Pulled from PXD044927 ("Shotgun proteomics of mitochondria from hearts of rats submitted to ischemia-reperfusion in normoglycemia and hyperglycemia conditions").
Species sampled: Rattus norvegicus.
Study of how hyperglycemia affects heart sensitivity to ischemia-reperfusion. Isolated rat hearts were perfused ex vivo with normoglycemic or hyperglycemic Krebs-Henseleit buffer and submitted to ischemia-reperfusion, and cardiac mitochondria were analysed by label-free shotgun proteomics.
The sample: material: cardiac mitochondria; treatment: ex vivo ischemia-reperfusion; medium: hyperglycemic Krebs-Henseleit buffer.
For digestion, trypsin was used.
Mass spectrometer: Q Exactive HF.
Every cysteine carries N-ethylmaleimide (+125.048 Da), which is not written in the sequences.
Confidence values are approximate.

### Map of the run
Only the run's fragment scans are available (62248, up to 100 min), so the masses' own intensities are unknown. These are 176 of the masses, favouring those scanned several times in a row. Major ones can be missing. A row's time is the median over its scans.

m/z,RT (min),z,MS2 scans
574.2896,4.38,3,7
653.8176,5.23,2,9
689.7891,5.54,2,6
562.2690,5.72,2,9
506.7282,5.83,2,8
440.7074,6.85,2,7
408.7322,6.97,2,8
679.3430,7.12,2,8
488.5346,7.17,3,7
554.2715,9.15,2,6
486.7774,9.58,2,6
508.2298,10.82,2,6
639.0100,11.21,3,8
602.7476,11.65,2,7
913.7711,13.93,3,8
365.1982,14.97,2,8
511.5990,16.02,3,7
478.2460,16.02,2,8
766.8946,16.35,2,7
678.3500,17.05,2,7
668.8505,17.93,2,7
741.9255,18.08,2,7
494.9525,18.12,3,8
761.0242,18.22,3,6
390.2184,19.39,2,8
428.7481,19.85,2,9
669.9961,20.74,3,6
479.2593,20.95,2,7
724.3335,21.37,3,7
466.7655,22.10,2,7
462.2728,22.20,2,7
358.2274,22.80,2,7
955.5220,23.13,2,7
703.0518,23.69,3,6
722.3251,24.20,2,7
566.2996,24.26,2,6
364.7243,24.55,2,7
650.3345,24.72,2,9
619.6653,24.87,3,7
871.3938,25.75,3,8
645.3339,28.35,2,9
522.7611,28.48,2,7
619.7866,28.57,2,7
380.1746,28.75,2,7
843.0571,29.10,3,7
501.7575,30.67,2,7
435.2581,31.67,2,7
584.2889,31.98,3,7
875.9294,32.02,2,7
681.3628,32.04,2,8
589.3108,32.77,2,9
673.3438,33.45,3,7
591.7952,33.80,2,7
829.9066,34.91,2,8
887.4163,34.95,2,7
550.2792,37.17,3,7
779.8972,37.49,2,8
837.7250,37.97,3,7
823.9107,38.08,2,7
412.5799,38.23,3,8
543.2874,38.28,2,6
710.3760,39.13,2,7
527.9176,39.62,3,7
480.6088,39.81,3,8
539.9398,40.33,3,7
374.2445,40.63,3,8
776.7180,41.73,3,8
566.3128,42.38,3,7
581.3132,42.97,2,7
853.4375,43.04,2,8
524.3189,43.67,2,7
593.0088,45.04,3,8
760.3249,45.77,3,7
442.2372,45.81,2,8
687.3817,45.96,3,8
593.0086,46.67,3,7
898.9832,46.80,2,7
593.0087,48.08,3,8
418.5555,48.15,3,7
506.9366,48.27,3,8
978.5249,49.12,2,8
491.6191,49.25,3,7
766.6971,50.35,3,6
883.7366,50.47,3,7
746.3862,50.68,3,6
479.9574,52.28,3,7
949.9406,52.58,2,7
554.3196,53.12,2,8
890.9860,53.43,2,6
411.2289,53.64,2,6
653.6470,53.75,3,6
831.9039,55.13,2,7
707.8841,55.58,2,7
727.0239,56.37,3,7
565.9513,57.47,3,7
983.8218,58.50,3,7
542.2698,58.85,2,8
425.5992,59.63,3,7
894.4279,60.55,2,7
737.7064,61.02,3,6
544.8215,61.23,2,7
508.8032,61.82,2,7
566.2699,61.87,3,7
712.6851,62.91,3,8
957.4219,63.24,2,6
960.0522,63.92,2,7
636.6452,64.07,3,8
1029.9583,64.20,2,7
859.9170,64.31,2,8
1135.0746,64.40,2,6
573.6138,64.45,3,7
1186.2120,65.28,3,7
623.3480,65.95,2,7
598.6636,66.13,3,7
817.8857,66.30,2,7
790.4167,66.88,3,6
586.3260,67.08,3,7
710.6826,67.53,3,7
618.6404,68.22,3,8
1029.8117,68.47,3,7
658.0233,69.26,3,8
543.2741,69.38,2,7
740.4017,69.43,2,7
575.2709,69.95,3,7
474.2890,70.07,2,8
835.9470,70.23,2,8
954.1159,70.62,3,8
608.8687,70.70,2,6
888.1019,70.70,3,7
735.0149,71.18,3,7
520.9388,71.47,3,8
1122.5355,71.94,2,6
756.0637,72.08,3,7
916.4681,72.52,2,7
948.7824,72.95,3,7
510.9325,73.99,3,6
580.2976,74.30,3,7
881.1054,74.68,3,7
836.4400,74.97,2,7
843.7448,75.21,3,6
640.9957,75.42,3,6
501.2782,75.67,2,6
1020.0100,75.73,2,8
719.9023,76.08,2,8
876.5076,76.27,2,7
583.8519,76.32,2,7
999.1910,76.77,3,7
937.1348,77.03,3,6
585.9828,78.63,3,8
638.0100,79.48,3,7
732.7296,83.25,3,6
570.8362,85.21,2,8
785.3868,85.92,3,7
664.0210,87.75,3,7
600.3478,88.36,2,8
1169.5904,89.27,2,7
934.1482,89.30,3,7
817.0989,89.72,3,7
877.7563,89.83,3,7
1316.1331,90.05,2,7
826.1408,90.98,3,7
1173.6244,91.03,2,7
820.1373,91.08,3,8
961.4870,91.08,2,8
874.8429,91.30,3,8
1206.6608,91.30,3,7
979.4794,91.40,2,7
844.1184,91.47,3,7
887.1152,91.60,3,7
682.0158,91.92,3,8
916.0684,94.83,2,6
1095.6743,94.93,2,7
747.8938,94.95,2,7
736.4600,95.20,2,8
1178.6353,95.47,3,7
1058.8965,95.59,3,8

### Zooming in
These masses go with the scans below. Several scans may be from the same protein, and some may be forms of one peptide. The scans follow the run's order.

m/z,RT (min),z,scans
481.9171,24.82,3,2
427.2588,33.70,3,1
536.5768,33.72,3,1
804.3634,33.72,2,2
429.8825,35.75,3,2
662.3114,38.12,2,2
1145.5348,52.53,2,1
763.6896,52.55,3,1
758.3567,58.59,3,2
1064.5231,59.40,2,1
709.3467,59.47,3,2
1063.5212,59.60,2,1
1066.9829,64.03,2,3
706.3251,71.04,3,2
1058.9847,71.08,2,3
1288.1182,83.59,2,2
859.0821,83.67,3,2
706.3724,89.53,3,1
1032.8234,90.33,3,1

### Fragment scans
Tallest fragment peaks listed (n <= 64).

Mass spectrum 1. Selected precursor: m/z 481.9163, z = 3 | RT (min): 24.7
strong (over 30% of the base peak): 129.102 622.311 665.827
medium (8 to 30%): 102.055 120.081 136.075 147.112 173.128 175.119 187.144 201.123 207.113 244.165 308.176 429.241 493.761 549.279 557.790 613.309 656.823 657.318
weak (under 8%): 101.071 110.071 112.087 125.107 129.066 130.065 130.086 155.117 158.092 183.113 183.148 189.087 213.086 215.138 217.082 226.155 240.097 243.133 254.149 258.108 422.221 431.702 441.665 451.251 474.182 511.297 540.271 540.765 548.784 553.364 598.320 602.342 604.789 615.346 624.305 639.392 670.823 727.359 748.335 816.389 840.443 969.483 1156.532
Shortlist:
  LSEQELEFHRR | 0.99
Source protein: MICOS complex subunit Mic60 (Immt, Q3KR86)
Assigned peaks:
101.071 → immonium Q
102.055 → immonium E
110.071 → immonium H
112.087 → immonium R-NH3
120.081 → immonium F
158.092 → y1-NH3
173.128 → a2
175.119 → y1
183.113 → b2-H2O
189.087 → int. SE-CO
201.123 → b2
215.138 → int. EL-CO
217.082 → int. SE
240.097 → int. EQ-H2O
243.133 → int. EL
258.108 → int. EQ
308.176 → y4 2+
429.241 → y6 2+
451.251 → y3-NH3
474.182 → int. SEQE
493.761 → y7 2+
548.784 → y8-H2O 2+
549.279 → y8-NH3 2+
557.790 → y8 2+
598.320 → y4-NH3
613.309 → y9-H2O 2+
615.346 → y4
622.311 → y9 2+
656.823 → y10-H2O 2+
657.318 → y10-NH3 2+
665.827 → y10 2+
727.359 → y5-NH3
840.443 → y6-NH3
969.483 → y7-NH3

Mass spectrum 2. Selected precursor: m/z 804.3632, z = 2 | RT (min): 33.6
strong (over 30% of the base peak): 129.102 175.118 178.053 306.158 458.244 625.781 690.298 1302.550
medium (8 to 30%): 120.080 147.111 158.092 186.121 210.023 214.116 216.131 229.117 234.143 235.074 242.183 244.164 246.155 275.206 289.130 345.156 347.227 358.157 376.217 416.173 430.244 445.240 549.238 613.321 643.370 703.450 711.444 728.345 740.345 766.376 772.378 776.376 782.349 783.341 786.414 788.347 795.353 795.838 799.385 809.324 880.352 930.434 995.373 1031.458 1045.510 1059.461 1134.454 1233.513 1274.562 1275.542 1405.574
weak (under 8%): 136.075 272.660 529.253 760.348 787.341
Shortlist:
  VEEVRDAMENEMR | 0.99
Source protein: MICOS complex subunit Mic60 (Immt, Q3KR86)
Assigned peaks:
158.092 → y1-NH3
175.118 → y1
229.117 → b2
289.130 → y2-NH3
306.158 → y2
358.157 → b3
549.238 → y4
613.321 → b5
625.781 → y10 2+
690.298 → y11 2+
728.345 → b6
782.349 → b7-NH3
795.353 → parent-H2O 2+
795.838 → parent-NH3 2+
799.385 → b7
809.324 → y6
880.352 → y7
930.434 → b8
995.373 → y8
1059.461 → b9
1134.454 → y9-NH3
1233.513 → y10-NH3
1274.562 → a11
1302.550 → b11

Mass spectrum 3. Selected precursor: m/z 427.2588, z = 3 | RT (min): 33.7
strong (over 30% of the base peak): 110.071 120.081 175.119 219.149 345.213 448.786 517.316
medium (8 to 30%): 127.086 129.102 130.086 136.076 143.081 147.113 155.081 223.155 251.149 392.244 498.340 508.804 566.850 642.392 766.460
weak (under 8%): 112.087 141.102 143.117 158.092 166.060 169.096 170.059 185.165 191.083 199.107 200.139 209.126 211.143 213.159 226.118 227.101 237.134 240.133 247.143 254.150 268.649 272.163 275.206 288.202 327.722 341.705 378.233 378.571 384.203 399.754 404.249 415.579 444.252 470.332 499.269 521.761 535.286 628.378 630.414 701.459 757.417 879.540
Shortlist:
  FVHIERPILR | 0.99
Source protein: Aspartyl aminopeptidase (Dnpep, A6JW17)
Assigned peaks:
110.071 → immonium H
112.087 → immonium R-NH3
120.081 → immonium F
158.092 → y1-NH3
175.119 → y1
211.143 → int. PI
219.149 → a2
223.155 → int. HI-CO
237.134 → int. VH
247.143 → b2
251.149 → int. HI
288.202 → y2
327.722 → y5 2+
345.213 → y8 3+
378.233 → y9 3+
378.571 → y9 3+ iso1
384.203 → b3
392.244 → y6 2+
448.786 → y7 2+
498.340 → y4
508.804 → y8-NH3 2+
517.316 → y8 2+
566.850 → y9 2+
766.460 → y6-NH3
879.540 → y7-NH3

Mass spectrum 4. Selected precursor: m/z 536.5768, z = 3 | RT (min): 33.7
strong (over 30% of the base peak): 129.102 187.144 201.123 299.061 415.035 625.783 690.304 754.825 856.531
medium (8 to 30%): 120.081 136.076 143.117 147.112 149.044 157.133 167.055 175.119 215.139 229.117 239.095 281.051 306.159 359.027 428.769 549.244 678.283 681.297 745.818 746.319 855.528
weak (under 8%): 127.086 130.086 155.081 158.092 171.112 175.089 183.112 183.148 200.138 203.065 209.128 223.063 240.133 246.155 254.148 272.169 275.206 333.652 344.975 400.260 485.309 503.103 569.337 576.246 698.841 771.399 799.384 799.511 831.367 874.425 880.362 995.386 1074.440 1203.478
The same neutral mass as scan 2, in a different charge state and at about the same time. Shared peaks include scan 2's b7, y1, y2, y4, y7, y8, y10 2+ and y11 2+.
Shortlist:
  VEEVRDAMENEMR | 0.99
Source protein: MICOS complex subunit Mic60 (Immt, Q3KR86)
Assigned peaks:
158.092 → y1-NH3
175.119 → y1
201.123 → a2
229.117 → b2
306.159 → y2
549.244 → y4
576.246 → y9 2+
625.783 → y10 2+
678.283 → y5
681.297 → y11-H2O 2+
690.304 → y11 2+
745.818 → y12-H2O 2+
746.319 → y12-NH3 2+
754.825 → y12 2+
771.399 → a7
799.384 → b7
880.362 → y7
995.386 → y8

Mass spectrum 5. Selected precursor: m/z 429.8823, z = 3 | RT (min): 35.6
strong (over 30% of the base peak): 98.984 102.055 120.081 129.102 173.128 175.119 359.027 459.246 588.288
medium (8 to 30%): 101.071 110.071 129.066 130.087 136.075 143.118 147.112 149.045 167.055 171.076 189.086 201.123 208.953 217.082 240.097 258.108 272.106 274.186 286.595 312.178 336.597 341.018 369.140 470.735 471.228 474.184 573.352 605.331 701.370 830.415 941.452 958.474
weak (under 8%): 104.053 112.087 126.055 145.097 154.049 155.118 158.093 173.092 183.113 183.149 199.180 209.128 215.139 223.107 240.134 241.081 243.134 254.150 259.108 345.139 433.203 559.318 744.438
Relative to scan 1, the neutral mass is about 156.10 Da lighter. The peaks in common include scan 1's b2 and y1. Moved by the same mass: that scan's y4 to 459.246 (y3 here).
Shortlist:
  LSEQELEFHR | 0.99
Source protein: MICOS complex subunit Mic60 (Immt, Q3KR86)
Assigned peaks:
101.071 → immonium Q
102.055 → immonium E
110.071 → immonium H
112.087 → immonium R-NH3
120.081 → immonium F
158.093 → y1-NH3
173.128 → a2
175.119 → y1
183.113 → b2-H2O
201.123 → b2
312.178 → y2
345.139 → int. SEQ
459.246 → y3
470.735 → y7-H2O 2+
471.228 → y7-NH3 2+
474.184 → int. SEQE
588.288 → y4
701.370 → y5
830.415 → y6
941.452 → y7-NH3
958.474 → y7

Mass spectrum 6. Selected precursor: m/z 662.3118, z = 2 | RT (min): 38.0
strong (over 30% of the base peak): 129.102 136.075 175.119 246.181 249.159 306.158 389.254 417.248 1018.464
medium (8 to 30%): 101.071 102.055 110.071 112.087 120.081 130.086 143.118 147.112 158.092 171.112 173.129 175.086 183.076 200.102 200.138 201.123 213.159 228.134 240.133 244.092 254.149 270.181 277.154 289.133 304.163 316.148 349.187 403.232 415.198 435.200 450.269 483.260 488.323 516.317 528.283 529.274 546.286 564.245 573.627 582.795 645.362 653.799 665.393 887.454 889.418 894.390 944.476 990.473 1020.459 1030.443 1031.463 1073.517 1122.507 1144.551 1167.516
Shortlist:
  SLDICHPQER as its M+1 isotope | 0.85
  YLCRVEEMR | 0.10
Source protein: Acyl-CoA thioesterase 9 (Acot9, F7ETS0)
Assigned peaks (top candidate):
101.071 → immonium Q
102.055 → immonium E
110.071 → immonium H
112.087 → immonium R-NH3
158.092 → y1-NH3
173.129 → a2
175.119 → y1
201.123 → b2
304.163 → y2
316.148 → b3
415.198 → y3-NH3
529.274 → y4
894.390 → y6
1122.507 → y8

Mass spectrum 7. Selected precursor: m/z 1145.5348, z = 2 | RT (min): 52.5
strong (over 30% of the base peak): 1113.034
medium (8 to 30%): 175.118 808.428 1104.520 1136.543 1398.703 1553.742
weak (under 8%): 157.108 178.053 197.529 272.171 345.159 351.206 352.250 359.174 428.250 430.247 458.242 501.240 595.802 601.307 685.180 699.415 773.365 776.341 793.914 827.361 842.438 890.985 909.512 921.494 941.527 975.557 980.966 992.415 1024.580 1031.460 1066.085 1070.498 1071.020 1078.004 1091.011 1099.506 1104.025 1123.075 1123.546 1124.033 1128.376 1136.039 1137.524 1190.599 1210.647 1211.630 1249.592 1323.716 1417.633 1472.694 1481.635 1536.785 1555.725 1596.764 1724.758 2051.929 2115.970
Shortlist:
  RSQEQM(+15.99)DNFTLDINTAYAR as its M+1 isotope | 0.85
  something else | 0.15
Source protein: MICOS complex subunit Mic60 (Immt, Q3KR86)
Assigned peaks:
157.108 → y1-H2O
175.118 → y1
501.240 → b4
776.341 → b6
808.428 → y7
827.361 → b7-CH4SO
1113.034 → parent-CH4SO 2+
1136.039 → parent-H2O 2+
1136.543 → parent-H2O 2+ iso1
1398.703 → y12
1417.633 → b12-CH4SO
1481.635 → b12
1596.764 → y14-CH4SO

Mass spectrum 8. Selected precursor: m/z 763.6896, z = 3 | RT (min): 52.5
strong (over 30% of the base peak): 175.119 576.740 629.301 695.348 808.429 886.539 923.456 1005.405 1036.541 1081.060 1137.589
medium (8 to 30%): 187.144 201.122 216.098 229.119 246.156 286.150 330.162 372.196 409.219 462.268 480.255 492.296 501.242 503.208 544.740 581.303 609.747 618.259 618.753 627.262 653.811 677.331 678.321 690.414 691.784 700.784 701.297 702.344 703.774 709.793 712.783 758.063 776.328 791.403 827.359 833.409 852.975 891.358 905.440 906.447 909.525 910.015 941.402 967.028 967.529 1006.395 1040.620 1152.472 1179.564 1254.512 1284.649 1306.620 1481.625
Shortlist:
  RSQEQM(+15.99)DNFTLDINTAYAR | 0.99
Source protein: MICOS complex subunit Mic60 (Immt, Q3KR86)
Assigned peaks:
175.119 → y1
201.122 → int. LD-CO
216.098 → int. SQ
229.119 → int. LD
246.156 → y2
372.196 → b3
409.219 → y3
480.255 → y4
501.242 → b4
503.208 → b8 2+
576.740 → b9 2+
581.303 → y5
618.259 → b10-H2O 2+
618.753 → b10-NH3 2+
627.262 → b10 2+
629.301 → b5
677.331 → y6-H2O
678.321 → y6-NH3
695.348 → y6
776.328 → b6
791.403 → y7-NH3
808.429 → y7
827.359 → b7-CH4SO
891.358 → b7
905.440 → y8-H2O
923.456 → y8
941.402 → b8-CH4SO
1005.405 → b8
1036.541 → y9
1137.589 → y10
1152.472 → b9
1284.649 → y11
1481.625 → b12

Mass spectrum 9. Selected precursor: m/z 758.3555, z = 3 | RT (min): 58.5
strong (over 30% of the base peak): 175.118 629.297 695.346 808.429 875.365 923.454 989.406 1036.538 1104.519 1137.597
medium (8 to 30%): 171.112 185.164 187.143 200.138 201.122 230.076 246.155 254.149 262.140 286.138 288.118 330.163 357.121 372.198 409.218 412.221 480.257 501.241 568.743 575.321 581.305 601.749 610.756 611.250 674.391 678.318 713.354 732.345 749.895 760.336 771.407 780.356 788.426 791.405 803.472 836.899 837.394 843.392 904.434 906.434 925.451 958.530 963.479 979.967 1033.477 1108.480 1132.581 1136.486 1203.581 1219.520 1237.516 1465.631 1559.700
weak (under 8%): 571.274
Compared with scan 8, the neutral mass is about 16.00 Da lighter. The peaks in common include that scan's y3, y4, y5, y6, y7, y8, y9 and y10. Shifted by that mass, divided by the ion's charge: scan 8's b6 to 760.336, b7 to 875.365, b8 to 989.406, b9 to 1136.486, b9 2+ to 568.743.
Shortlist:
  RSQEQMDNFTLDINTAYAR | 0.99
Source protein: MICOS complex subunit Mic60 (Immt, Q3KR86)
Assigned peaks:
175.118 → y1
230.076 → int. DN
246.155 → y2
330.163 → int. TLD
372.198 → b3
409.218 → y3
480.257 → y4
501.241 → b4
568.743 → b9 2+
581.305 → y5
610.756 → b10-NH3 2+
629.297 → b5
678.318 → y6-NH3
695.346 → y6
732.345 → a6
760.336 → b6
791.405 → y7-NH3
808.429 → y7
875.365 → b7
906.434 → y8-NH3
923.454 → y8
989.406 → b8
1036.538 → y9
1108.480 → a9
1136.486 → b9
1137.597 → y10
1219.520 → b10-H2O
1237.516 → b10
1465.631 → b12

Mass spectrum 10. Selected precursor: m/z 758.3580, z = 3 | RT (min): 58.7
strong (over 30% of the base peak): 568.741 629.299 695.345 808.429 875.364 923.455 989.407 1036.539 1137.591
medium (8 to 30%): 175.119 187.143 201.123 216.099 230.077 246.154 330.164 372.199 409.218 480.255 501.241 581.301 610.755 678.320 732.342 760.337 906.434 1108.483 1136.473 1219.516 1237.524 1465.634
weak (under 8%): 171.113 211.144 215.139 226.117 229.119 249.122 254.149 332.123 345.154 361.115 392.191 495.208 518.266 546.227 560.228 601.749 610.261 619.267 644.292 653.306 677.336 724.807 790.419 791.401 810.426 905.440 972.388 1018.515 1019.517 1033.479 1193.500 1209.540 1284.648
Same precursor as scan 9 and at about the same time. Recurring here: scan 9's y3, y4, y5, y6, y7, y8, y9 and y10.
Shortlist:
  RSQEQMDNFTLDINTAYAR | 0.99
Source protein: MICOS complex subunit Mic60 (Immt, Q3KR86)
Assigned peaks:
175.119 → y1
187.143 → int. TL-CO
201.123 → int. LD-CO
215.139 → int. TL
216.099 → int. SQ
229.119 → int. LD
230.077 → int. DN
246.154 → y2
249.122 → int. FT
330.164 → int. TLD
361.115 → int. MDN
372.199 → b3
392.191 → y3-NH3
409.218 → y3
480.255 → y4
495.208 → b8 2+
501.241 → b4
560.228 → b9-NH3 2+
568.741 → b9 2+
581.301 → y5
610.261 → b10-H2O 2+
610.755 → b10-NH3 2+
619.267 → b10 2+
629.299 → b5
677.336 → y6-H2O
678.320 → y6-NH3
695.345 → y6
724.807 → b12-NH3 2+
732.342 → a6
760.337 → b6
790.419 → y7-H2O
791.401 → y7-NH3
808.429 → y7
875.364 → b7
905.440 → y8-H2O
906.434 → y8-NH3
923.455 → y8
972.388 → b8-NH3
989.407 → b8
1019.517 → y9-NH3
1036.539 → y9
1108.483 → a9
1136.473 → b9
1137.591 → y10
1219.516 → b10-H2O
1237.524 → b10
1284.648 → y11
1465.634 → b12

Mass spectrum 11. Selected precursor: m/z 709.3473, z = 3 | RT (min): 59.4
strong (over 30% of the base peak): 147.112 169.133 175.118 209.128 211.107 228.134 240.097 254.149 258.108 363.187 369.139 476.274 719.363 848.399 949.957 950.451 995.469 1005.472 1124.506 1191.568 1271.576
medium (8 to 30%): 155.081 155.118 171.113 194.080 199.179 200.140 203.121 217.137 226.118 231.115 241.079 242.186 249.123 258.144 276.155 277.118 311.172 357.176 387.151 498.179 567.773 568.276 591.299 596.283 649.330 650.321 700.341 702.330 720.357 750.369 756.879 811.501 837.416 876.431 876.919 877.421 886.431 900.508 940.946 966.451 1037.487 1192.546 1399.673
Shortlist:
  VQEQELKFEFEQDLSEK | 0.99
Source protein: MICOS complex subunit Mic60 (Immt, Q3KR86)
Assigned peaks:
147.112 → y1
200.140 → a2
211.107 → b2-NH3
228.134 → b2
240.097 → int. QE-H2O
242.186 → int. LK
249.123 → int. FE-CO
258.108 → int. QE
258.144 → y2-H2O
276.155 → y2
277.118 → int. FE
357.176 → b3
363.187 → y3
369.139 → int. EQE-H2O
387.151 → int. EQE
476.274 → y4
591.299 → y5
700.341 → y11 2+
702.330 → y6-NH3
719.363 → y6
756.879 → y12 2+
848.399 → y7
876.431 → y14-H2O 2+
876.919 → y14-NH3 2+
877.421 → y14-NH3 2+ iso1
940.946 → y15-H2O 2+
949.957 → y15 2+
950.451 → y15 2+ iso1
995.469 → y8
1005.472 → y16-NH3 2+
1124.506 → y9
1271.576 → y10
1399.673 → y11

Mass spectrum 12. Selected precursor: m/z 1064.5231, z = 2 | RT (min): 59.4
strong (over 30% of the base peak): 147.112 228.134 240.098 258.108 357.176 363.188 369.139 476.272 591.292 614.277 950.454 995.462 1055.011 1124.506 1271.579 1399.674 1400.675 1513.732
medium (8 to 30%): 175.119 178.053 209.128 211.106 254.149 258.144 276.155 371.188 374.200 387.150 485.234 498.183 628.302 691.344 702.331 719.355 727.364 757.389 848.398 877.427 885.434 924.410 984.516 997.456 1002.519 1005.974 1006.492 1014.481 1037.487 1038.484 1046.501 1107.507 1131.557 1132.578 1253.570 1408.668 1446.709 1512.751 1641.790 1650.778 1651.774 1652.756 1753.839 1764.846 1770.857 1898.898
Shortlist:
  VQEQELKFEFEQDLSEK as its M+2 isotope | 0.99
Source protein: MICOS complex subunit Mic60 (Immt, Q3KR86)
Assigned peaks:
147.112 → y1
211.106 → b2-NH3
228.134 → b2
240.098 → int. QE-H2O
258.108 → int. QE
258.144 → y2-H2O
276.155 → y2
357.176 → b3
363.188 → y3
369.139 → int. EQE-H2O
387.150 → int. EQE
476.272 → y4
485.234 → b4
591.292 → y5
614.277 → b5
691.344 → y11-H2O 2+
702.331 → y6-NH3
719.355 → y6
727.364 → b6
848.398 → y7
885.434 → y14 2+
984.516 → b8-H2O
995.462 → y8
1002.519 → b8
1055.011 → parent-NH3 2+
1124.506 → y9
1131.557 → b9
1253.570 → y10-H2O
1271.579 → y10
1399.674 → y11
1400.675 → y11 iso1
1512.751 → y12
1641.790 → y13
1650.778 → b13
1651.774 → b13 iso1
1898.898 → y15

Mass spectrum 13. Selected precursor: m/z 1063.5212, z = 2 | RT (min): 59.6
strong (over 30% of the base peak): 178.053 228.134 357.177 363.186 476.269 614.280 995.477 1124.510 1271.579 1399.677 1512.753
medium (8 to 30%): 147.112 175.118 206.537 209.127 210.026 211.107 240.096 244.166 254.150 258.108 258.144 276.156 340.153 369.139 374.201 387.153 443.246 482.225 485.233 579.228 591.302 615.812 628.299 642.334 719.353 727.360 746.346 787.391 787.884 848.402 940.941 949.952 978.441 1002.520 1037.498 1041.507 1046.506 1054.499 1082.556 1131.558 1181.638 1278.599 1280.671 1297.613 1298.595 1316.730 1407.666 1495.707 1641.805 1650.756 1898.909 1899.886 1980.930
Same neutral mass as scan 11, in a different charge state and at about the same time. Recurring here: that scan's y5, y6, y7, y8, y9, y10, y11 and y15 2+.
Shortlist:
  VQEQELKFEFEQDLSEK | 0.99
Source protein: MICOS complex subunit Mic60 (Immt, Q3KR86)
Assigned peaks:
147.112 → y1
211.107 → b2-NH3
228.134 → b2
240.096 → int. QE-H2O
258.108 → int. QE
258.144 → y2-H2O
276.156 → y2
340.153 → b3-NH3
357.177 → b3
363.186 → y3
369.139 → int. EQE-H2O
387.153 → int. EQE
476.269 → y4
485.233 → b4
591.302 → y5
614.280 → b5
719.353 → y6
727.360 → b6
848.402 → y7
940.941 → y15-H2O 2+
949.952 → y15 2+
978.441 → y8-NH3
995.477 → y8
1002.520 → b8
1054.499 → parent-H2O 2+
1124.510 → y9
1131.558 → b9
1271.579 → y10
1399.677 → y11
1407.666 → b11
1495.707 → y12-NH3
1512.753 → y12
1641.805 → y13
1650.756 → b13
1898.909 → y15

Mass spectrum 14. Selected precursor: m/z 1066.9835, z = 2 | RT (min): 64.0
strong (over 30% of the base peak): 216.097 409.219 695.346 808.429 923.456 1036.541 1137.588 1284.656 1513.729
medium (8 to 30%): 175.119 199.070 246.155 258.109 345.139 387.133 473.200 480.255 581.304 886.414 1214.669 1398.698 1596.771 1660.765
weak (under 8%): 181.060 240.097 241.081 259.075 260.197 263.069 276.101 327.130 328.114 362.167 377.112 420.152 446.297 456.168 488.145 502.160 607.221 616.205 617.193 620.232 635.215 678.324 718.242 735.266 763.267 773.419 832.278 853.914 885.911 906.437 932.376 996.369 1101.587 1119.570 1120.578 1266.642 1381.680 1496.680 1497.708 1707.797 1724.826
Compared with scan 8, this peptide measures about 156.09 Da lighter. Recurring here: that scan's y4, y5, y6, y7, y8, y9, y10 and y11. Shifted by that mass: that scan's b3 to 216.097 (b2 here), b4 to 345.139 (b3 here), b5 to 473.200 (b4 here), b6 to 620.232 (b5 here), b7 to 735.266 (b6 here).
Shortlist:
  SQEQM(+15.99)DNFTLDINTAYAR | 0.99
Source protein: MICOS complex subunit Mic60 (Immt, Q3KR86)
Assigned peaks:
175.119 → y1
199.070 → b2-NH3
216.097 → b2
240.097 → int. QE-H2O
246.155 → y2
258.109 → int. QE
263.069 → int. M(+15.99)D
276.101 → int. QM(+15.99)
327.130 → b3-H2O
328.114 → b3-NH3
345.139 → b3
377.112 → int. M(+15.99)DN
409.219 → y3
456.168 → b4-NH3
473.200 → b4
480.255 → y4
581.304 → y5
620.232 → b5
678.324 → y6-NH3
695.346 → y6
735.266 → b6
808.429 → y7
832.278 → b7-NH3
885.911 → y15-H2O 2+
886.414 → y15-H2O 2+ iso1
906.437 → y8-NH3
923.456 → y8
932.376 → b8-CH4SO
996.369 → b8
1036.541 → y9
1119.570 → y10-H2O
1120.578 → y10-H2O iso1
1137.588 → y10
1266.642 → y11-H2O
1284.656 → y11
1381.680 → y12-NH3
1398.698 → y12
1513.729 → y13
1596.771 → y14-CH4SO
1660.765 → y14
1724.826 → y15-CH4SO
Likely co-fragmented peptide: STTLRVDQSILTGESVSVIK (2+), giving y2 260.197, y4 446.297, b7 773.419, b10 1101.587, b11 1214.669

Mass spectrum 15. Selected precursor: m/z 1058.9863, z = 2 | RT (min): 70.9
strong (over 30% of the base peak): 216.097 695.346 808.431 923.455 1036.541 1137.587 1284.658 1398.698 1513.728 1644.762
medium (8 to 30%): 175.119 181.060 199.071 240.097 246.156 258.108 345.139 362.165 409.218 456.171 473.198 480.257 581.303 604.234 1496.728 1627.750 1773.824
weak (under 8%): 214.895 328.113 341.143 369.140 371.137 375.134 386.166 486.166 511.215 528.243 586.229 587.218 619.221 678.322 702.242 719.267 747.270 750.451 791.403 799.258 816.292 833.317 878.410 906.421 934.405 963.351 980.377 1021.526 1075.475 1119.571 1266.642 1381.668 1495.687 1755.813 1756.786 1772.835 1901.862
Compared with scan 14, this peptide measures about 15.99 Da lighter. Shared peaks include that scan's y6, y7, y8, y9, y10, y11, y12 and y13. Moved by the same mass: that scan's b5 to 604.234, b6 to 719.267, b8 to 980.377, y14 to 1644.762.
Shortlist:
  SQEQMDNFTLDINTAYAR | 0.99
Source protein: MICOS complex subunit Mic60 (Immt, Q3KR86)
Assigned peaks:
175.119 → y1
199.071 → b2-NH3
216.097 → b2
240.097 → int. QE-H2O
246.156 → y2
258.108 → int. QE
328.113 → b3-NH3
345.139 → b3
375.134 → int. QMD
386.166 → int. QEQ
409.218 → y3
456.171 → b4-NH3
473.198 → b4
480.257 → y4
581.303 → y5
586.229 → b5-H2O
587.218 → b5-NH3
604.234 → b5
678.322 → y6-NH3
695.346 → y6
702.242 → b6-NH3
719.267 → b6
791.403 → y7-NH3
808.431 → y7
878.410 → y15-NH3 2+
923.455 → y8
963.351 → b8-NH3
980.377 → b8
1036.541 → y9
1119.571 → y10-H2O
1137.587 → y10
1266.642 → y11-H2O
1284.658 → y11
1381.668 → y12-NH3
1398.698 → y12
1513.728 → y13
1627.750 → y14-NH3
1644.762 → y14
1755.813 → y15-NH3
1772.835 → y15
1773.824 → y15 iso1
1901.862 → y16

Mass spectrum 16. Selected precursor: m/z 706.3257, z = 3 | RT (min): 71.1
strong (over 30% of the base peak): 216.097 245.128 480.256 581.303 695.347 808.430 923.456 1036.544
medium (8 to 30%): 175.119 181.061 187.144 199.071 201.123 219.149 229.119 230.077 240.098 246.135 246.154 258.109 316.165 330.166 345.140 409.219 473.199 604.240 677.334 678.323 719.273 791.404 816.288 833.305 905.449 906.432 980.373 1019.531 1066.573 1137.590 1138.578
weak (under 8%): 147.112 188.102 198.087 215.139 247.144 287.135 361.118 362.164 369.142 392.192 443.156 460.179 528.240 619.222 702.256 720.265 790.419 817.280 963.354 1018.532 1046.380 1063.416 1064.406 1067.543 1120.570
Same neutral mass as scan 15, at another charge and at about the same time. Recurring here: scan 15's y3, y4, y5, y6, y7, y8, y9 and y10.
Shortlist:
  SQEQMDNFTLDINTAYAR | 0.99
Source protein: MICOS complex subunit Mic60 (Immt, Q3KR86)
Assigned peaks:
175.119 → y1
187.144 → int. TL-CO
188.102 → a2
198.087 → b2-H2O
199.071 → b2-NH3
201.123 → int. LD-CO
215.139 → int. TL
216.097 → b2
229.119 → int. LD
230.077 → int. DN
240.098 → int. QE-H2O
246.154 → y2
258.109 → int. QE
287.135 → int. NTA
330.166 → int. TLD
345.140 → b3
361.118 → int. MDN
392.192 → y3-NH3
409.219 → y3
473.199 → b4
480.256 → y4
581.303 → y5
604.240 → b5
677.334 → y6-H2O
678.323 → y6-NH3
695.347 → y6
790.419 → y7-H2O
791.404 → y7-NH3
808.430 → y7
816.288 → b7-NH3
833.305 → b7
905.449 → y8-H2O
906.432 → y8-NH3
923.456 → y8
963.354 → b8-NH3
980.373 → b8
1018.532 → y9-H2O
1036.544 → y9
1063.416 → b9-H2O
1064.406 → b9-NH3
1120.570 → y10-NH3
1137.590 → y10

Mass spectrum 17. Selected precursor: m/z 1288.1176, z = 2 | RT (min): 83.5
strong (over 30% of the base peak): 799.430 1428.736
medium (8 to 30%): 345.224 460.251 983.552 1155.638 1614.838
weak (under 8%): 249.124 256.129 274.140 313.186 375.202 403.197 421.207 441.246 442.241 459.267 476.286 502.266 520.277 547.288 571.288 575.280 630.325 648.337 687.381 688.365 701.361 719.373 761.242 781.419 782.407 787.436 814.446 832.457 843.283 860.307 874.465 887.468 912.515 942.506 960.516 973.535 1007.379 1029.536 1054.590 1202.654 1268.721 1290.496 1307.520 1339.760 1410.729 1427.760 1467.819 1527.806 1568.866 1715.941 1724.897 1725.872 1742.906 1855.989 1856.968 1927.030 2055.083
Shortlist:
  VSCSDNEFTQALTAAIPPESLTR | 0.95
Source protein: MICOS complex subunit Mic60 (Immt, Q3KR86)
Assigned peaks:
249.124 → int. FT
313.186 → int. QAL
476.286 → y4
781.419 → y7-H2O
782.407 → y7-NH3
799.430 → y7
843.283 → b7-NH3
860.307 → b7
912.515 → y8
983.552 → y9
1007.379 → b8
1054.590 → y10
1155.638 → y11
1268.721 → y12
1290.496 → b11-NH3
1307.520 → b11
1339.760 → y13
1467.819 → y14
1568.866 → y15
1715.941 → y16

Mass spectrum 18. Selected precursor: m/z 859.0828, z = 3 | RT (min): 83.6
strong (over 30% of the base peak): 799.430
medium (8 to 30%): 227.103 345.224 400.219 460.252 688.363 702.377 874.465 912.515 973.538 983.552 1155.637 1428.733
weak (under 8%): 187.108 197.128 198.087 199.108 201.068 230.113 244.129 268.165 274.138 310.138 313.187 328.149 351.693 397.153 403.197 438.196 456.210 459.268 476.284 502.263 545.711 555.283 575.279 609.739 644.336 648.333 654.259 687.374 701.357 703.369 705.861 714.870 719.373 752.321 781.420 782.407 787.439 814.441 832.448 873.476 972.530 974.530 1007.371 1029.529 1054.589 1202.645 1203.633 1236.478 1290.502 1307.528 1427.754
Same neutral mass as scan 17, in a different charge state and at about the same time. Recurring here: scan 17's b8, b11, y4, y7, y8, y9, y10 and y11.
Shortlist:
  VSCSDNEFTQALTAAIPPESLTR | 0.99
Source protein: MICOS complex subunit Mic60 (Immt, Q3KR86)
Assigned peaks:
187.108 → b2
199.108 → int. PE-CO
227.103 → int. PE
230.113 → int. TQ
244.129 → int. TAA
313.187 → int. QAL
351.693 → y6 2+
397.153 → b3-H2O
400.219 → y7 2+
476.284 → y4
702.377 → y6
781.420 → y7-H2O
782.407 → y7-NH3
799.430 → y7
912.515 → y8
983.552 → y9
1007.371 → b8
1054.589 → y10
1155.637 → y11
1236.478 → b10
1290.502 → b11-NH3
1307.528 → b11

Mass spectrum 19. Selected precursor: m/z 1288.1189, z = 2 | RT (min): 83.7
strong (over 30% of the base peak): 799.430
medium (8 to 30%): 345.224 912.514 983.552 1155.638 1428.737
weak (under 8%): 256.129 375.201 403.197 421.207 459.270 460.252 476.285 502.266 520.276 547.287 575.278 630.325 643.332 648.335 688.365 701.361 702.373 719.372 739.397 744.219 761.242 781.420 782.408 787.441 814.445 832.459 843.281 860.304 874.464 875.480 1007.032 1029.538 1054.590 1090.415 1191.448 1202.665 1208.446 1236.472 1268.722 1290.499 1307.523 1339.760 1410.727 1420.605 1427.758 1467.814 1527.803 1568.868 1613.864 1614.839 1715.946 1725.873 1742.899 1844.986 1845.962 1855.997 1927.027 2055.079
Same precursor as scan 17 and at about the same time. Recurring here: that scan's y9, y10, y11, y12, y13, y14, y15 and y16.
Shortlist:
  VSCSDNEFTQALTAAIPPESLTR | 0.99
Source protein: MICOS complex subunit Mic60 (Immt, Q3KR86)
Assigned peaks:
476.285 → y4
702.373 → y6
781.420 → y7-H2O
782.408 → y7-NH3
799.430 → y7
843.281 → b7-NH3
860.304 → b7
912.514 → y8
983.552 → y9
1054.590 → y10
1090.415 → b9-H2O
1155.638 → y11
1268.722 → y12
1290.499 → b11-NH3
1307.523 → b11
1339.760 → y13
1420.605 → b12
1467.814 → y14
1568.868 → y15
1715.946 → y16
1844.986 → y17

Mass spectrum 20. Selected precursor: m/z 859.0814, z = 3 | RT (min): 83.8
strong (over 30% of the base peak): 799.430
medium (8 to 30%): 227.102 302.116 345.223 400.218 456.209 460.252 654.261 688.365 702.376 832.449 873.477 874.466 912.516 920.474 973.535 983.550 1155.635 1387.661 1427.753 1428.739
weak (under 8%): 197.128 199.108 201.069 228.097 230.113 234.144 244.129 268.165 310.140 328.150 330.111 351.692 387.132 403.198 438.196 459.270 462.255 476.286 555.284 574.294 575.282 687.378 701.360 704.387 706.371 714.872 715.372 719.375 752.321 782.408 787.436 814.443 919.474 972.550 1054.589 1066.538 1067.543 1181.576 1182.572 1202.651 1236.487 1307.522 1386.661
Same neutral mass as scan 19, at another charge and at about the same time. The peaks in common include that scan's b11, y4, y6, y7, y8, y9, y10 and y11.
Shortlist:
  VSCSDNEFTQALTAAIPPESLTR | 0.90
Source protein: MICOS complex subunit Mic60 (Immt, Q3KR86)
Assigned peaks:
244.129 → int. TAA
351.692 → y6 2+
400.218 → y7 2+
476.286 → y4
702.376 → y6
782.408 → y7-NH3
799.430 → y7
912.516 → y8
983.550 → y9
1054.589 → y10
1155.635 → y11
1236.487 → b10
1307.522 → b11
Likely co-fragmented peptide: TCGFDFSGALEDISK (2+), giving y2 234.144, b2 330.111, b3 387.132, y4 462.255, y6 704.387, y9 919.474, y10 1066.538

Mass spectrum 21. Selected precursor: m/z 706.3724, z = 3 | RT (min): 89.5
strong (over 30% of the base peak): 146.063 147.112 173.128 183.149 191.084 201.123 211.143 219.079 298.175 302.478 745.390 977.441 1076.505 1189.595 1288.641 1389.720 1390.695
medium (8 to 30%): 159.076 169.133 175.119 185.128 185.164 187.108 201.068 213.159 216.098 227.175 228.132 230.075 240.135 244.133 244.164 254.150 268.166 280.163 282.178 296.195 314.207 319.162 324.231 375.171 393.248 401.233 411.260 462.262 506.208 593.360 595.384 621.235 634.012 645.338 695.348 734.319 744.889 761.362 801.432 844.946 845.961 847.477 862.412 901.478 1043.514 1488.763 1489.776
Shortlist:
  MSPLSIVTVLVDKIDMCK | 0.99
Source protein: Acyl-CoA thioesterase 9 (Acot9, F7ETS0)
Assigned peaks:
147.112 → y1
191.084 → a2
201.068 → b2-H2O
219.079 → b2
280.163 → int. SPL-H2O
296.195 → int. LSI-H2O
298.175 → int. SPL
314.207 → int. LSI
375.171 → y2
411.260 → int. PLSI
506.208 → y3
621.235 → y4
695.348 → y11 2+
734.319 → y5
744.889 → y12 2+
745.390 → y12 2+ iso1
801.432 → y13 2+
844.946 → y14 2+
862.412 → y6
901.478 → y15 2+
977.441 → y7
1076.505 → y8
1189.595 → y9
1288.641 → y10
1389.720 → y11
1488.763 → y12

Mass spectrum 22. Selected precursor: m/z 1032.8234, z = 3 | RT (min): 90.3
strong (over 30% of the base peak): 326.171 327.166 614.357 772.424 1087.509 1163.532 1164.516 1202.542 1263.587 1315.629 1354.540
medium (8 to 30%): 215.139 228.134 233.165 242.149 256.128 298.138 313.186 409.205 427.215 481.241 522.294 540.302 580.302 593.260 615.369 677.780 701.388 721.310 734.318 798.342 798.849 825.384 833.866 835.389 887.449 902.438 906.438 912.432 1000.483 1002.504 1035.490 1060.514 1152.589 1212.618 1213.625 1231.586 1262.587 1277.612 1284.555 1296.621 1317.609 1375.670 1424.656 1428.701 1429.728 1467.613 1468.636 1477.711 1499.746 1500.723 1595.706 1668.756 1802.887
Shortlist:
  LDNLHSCFCALQALIDSCASPASLAR as its M+2 isotope | 0.90
Source protein: Aspartyl aminopeptidase (Dnpep, A6JW17)
Assigned peaks:
228.134 → int. NL
242.149 → int. LQ
256.128 → int. ASP
313.186 → int. ALQ
327.166 → int. ASPA
593.260 → y11-NH3 2+
614.357 → y6
677.780 → b10 2+
701.388 → y7
734.318 → b11 2+
772.424 → y8
798.342 → b12 2+
798.849 → b12 2+ iso1
833.866 → b13 2+
1000.483 → y9
1087.509 → y10
1202.542 → y11
1315.629 → y12
1354.540 → b10
1424.656 → y24-H2O 2+
1428.701 → y13
1467.613 → b11
1499.746 → y14
1595.706 → b12

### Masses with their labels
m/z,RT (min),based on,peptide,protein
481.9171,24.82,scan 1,LSEQELEFHRR,Immt
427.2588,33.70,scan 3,FVHIERPILR,Dnpep
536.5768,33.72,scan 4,VEEVRDAMENEMR,Immt
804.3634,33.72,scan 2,VEEVRDAMENEMR,Immt
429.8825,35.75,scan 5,LSEQELEFHR,Immt
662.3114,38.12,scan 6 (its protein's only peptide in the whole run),SLDICHPQER as its M+1 isotope,Acot9 (rests on one peptide)
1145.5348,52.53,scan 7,RSQEQM(+15.99)DNFTLDINTAYAR as its M+1 isotope,Immt
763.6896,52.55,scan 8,RSQEQM(+15.99)DNFTLDINTAYAR,Immt
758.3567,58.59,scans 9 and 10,RSQEQMDNFTLDINTAYAR,Immt
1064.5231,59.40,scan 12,VQEQELKFEFEQDLSEK as its M+2 isotope,Immt
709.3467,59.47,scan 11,VQEQELKFEFEQDLSEK,Immt
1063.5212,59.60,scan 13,VQEQELKFEFEQDLSEK,Immt
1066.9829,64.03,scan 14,SQEQM(+15.99)DNFTLDINTAYAR,Immt
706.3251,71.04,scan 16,SQEQMDNFTLDINTAYAR,Immt
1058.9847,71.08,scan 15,SQEQMDNFTLDINTAYAR,Immt
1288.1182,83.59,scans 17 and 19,VSCSDNEFTQALTAAIPPESLTR,Immt
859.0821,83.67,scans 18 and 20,VSCSDNEFTQALTAAIPPESLTR,Immt
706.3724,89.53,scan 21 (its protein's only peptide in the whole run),MSPLSIVTVLVDKIDMCK,Acot9 (rests on one peptide)
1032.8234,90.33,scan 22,LDNLHSCFCALQALIDSCASPASLAR as its M+2 isotope,Dnpep

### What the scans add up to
- Scans 1, 2, 4, 5, 7, 8, 9, 10, 11, 12, 13, 14, 15, 16, 17, 18, 19 and 20: 7 peptides of MICOS complex subunit Mic60 (Immt, Q3KR86). These scans cover residues 420-432, 452-497 and 553-575 of its 609 residues.
- Scans 3 and 22: 2 peptides of Aspartyl aminopeptidase (Dnpep, A6JW17). These scans cover residues 159-168 and 268-293 of its 480 residues.
- Scans 6 and 21: 2 peptides of Acyl-CoA thioesterase 9 (Acot9, F7ETS0). These scans cover residues 138-155 and 301-310 of its 445 residues.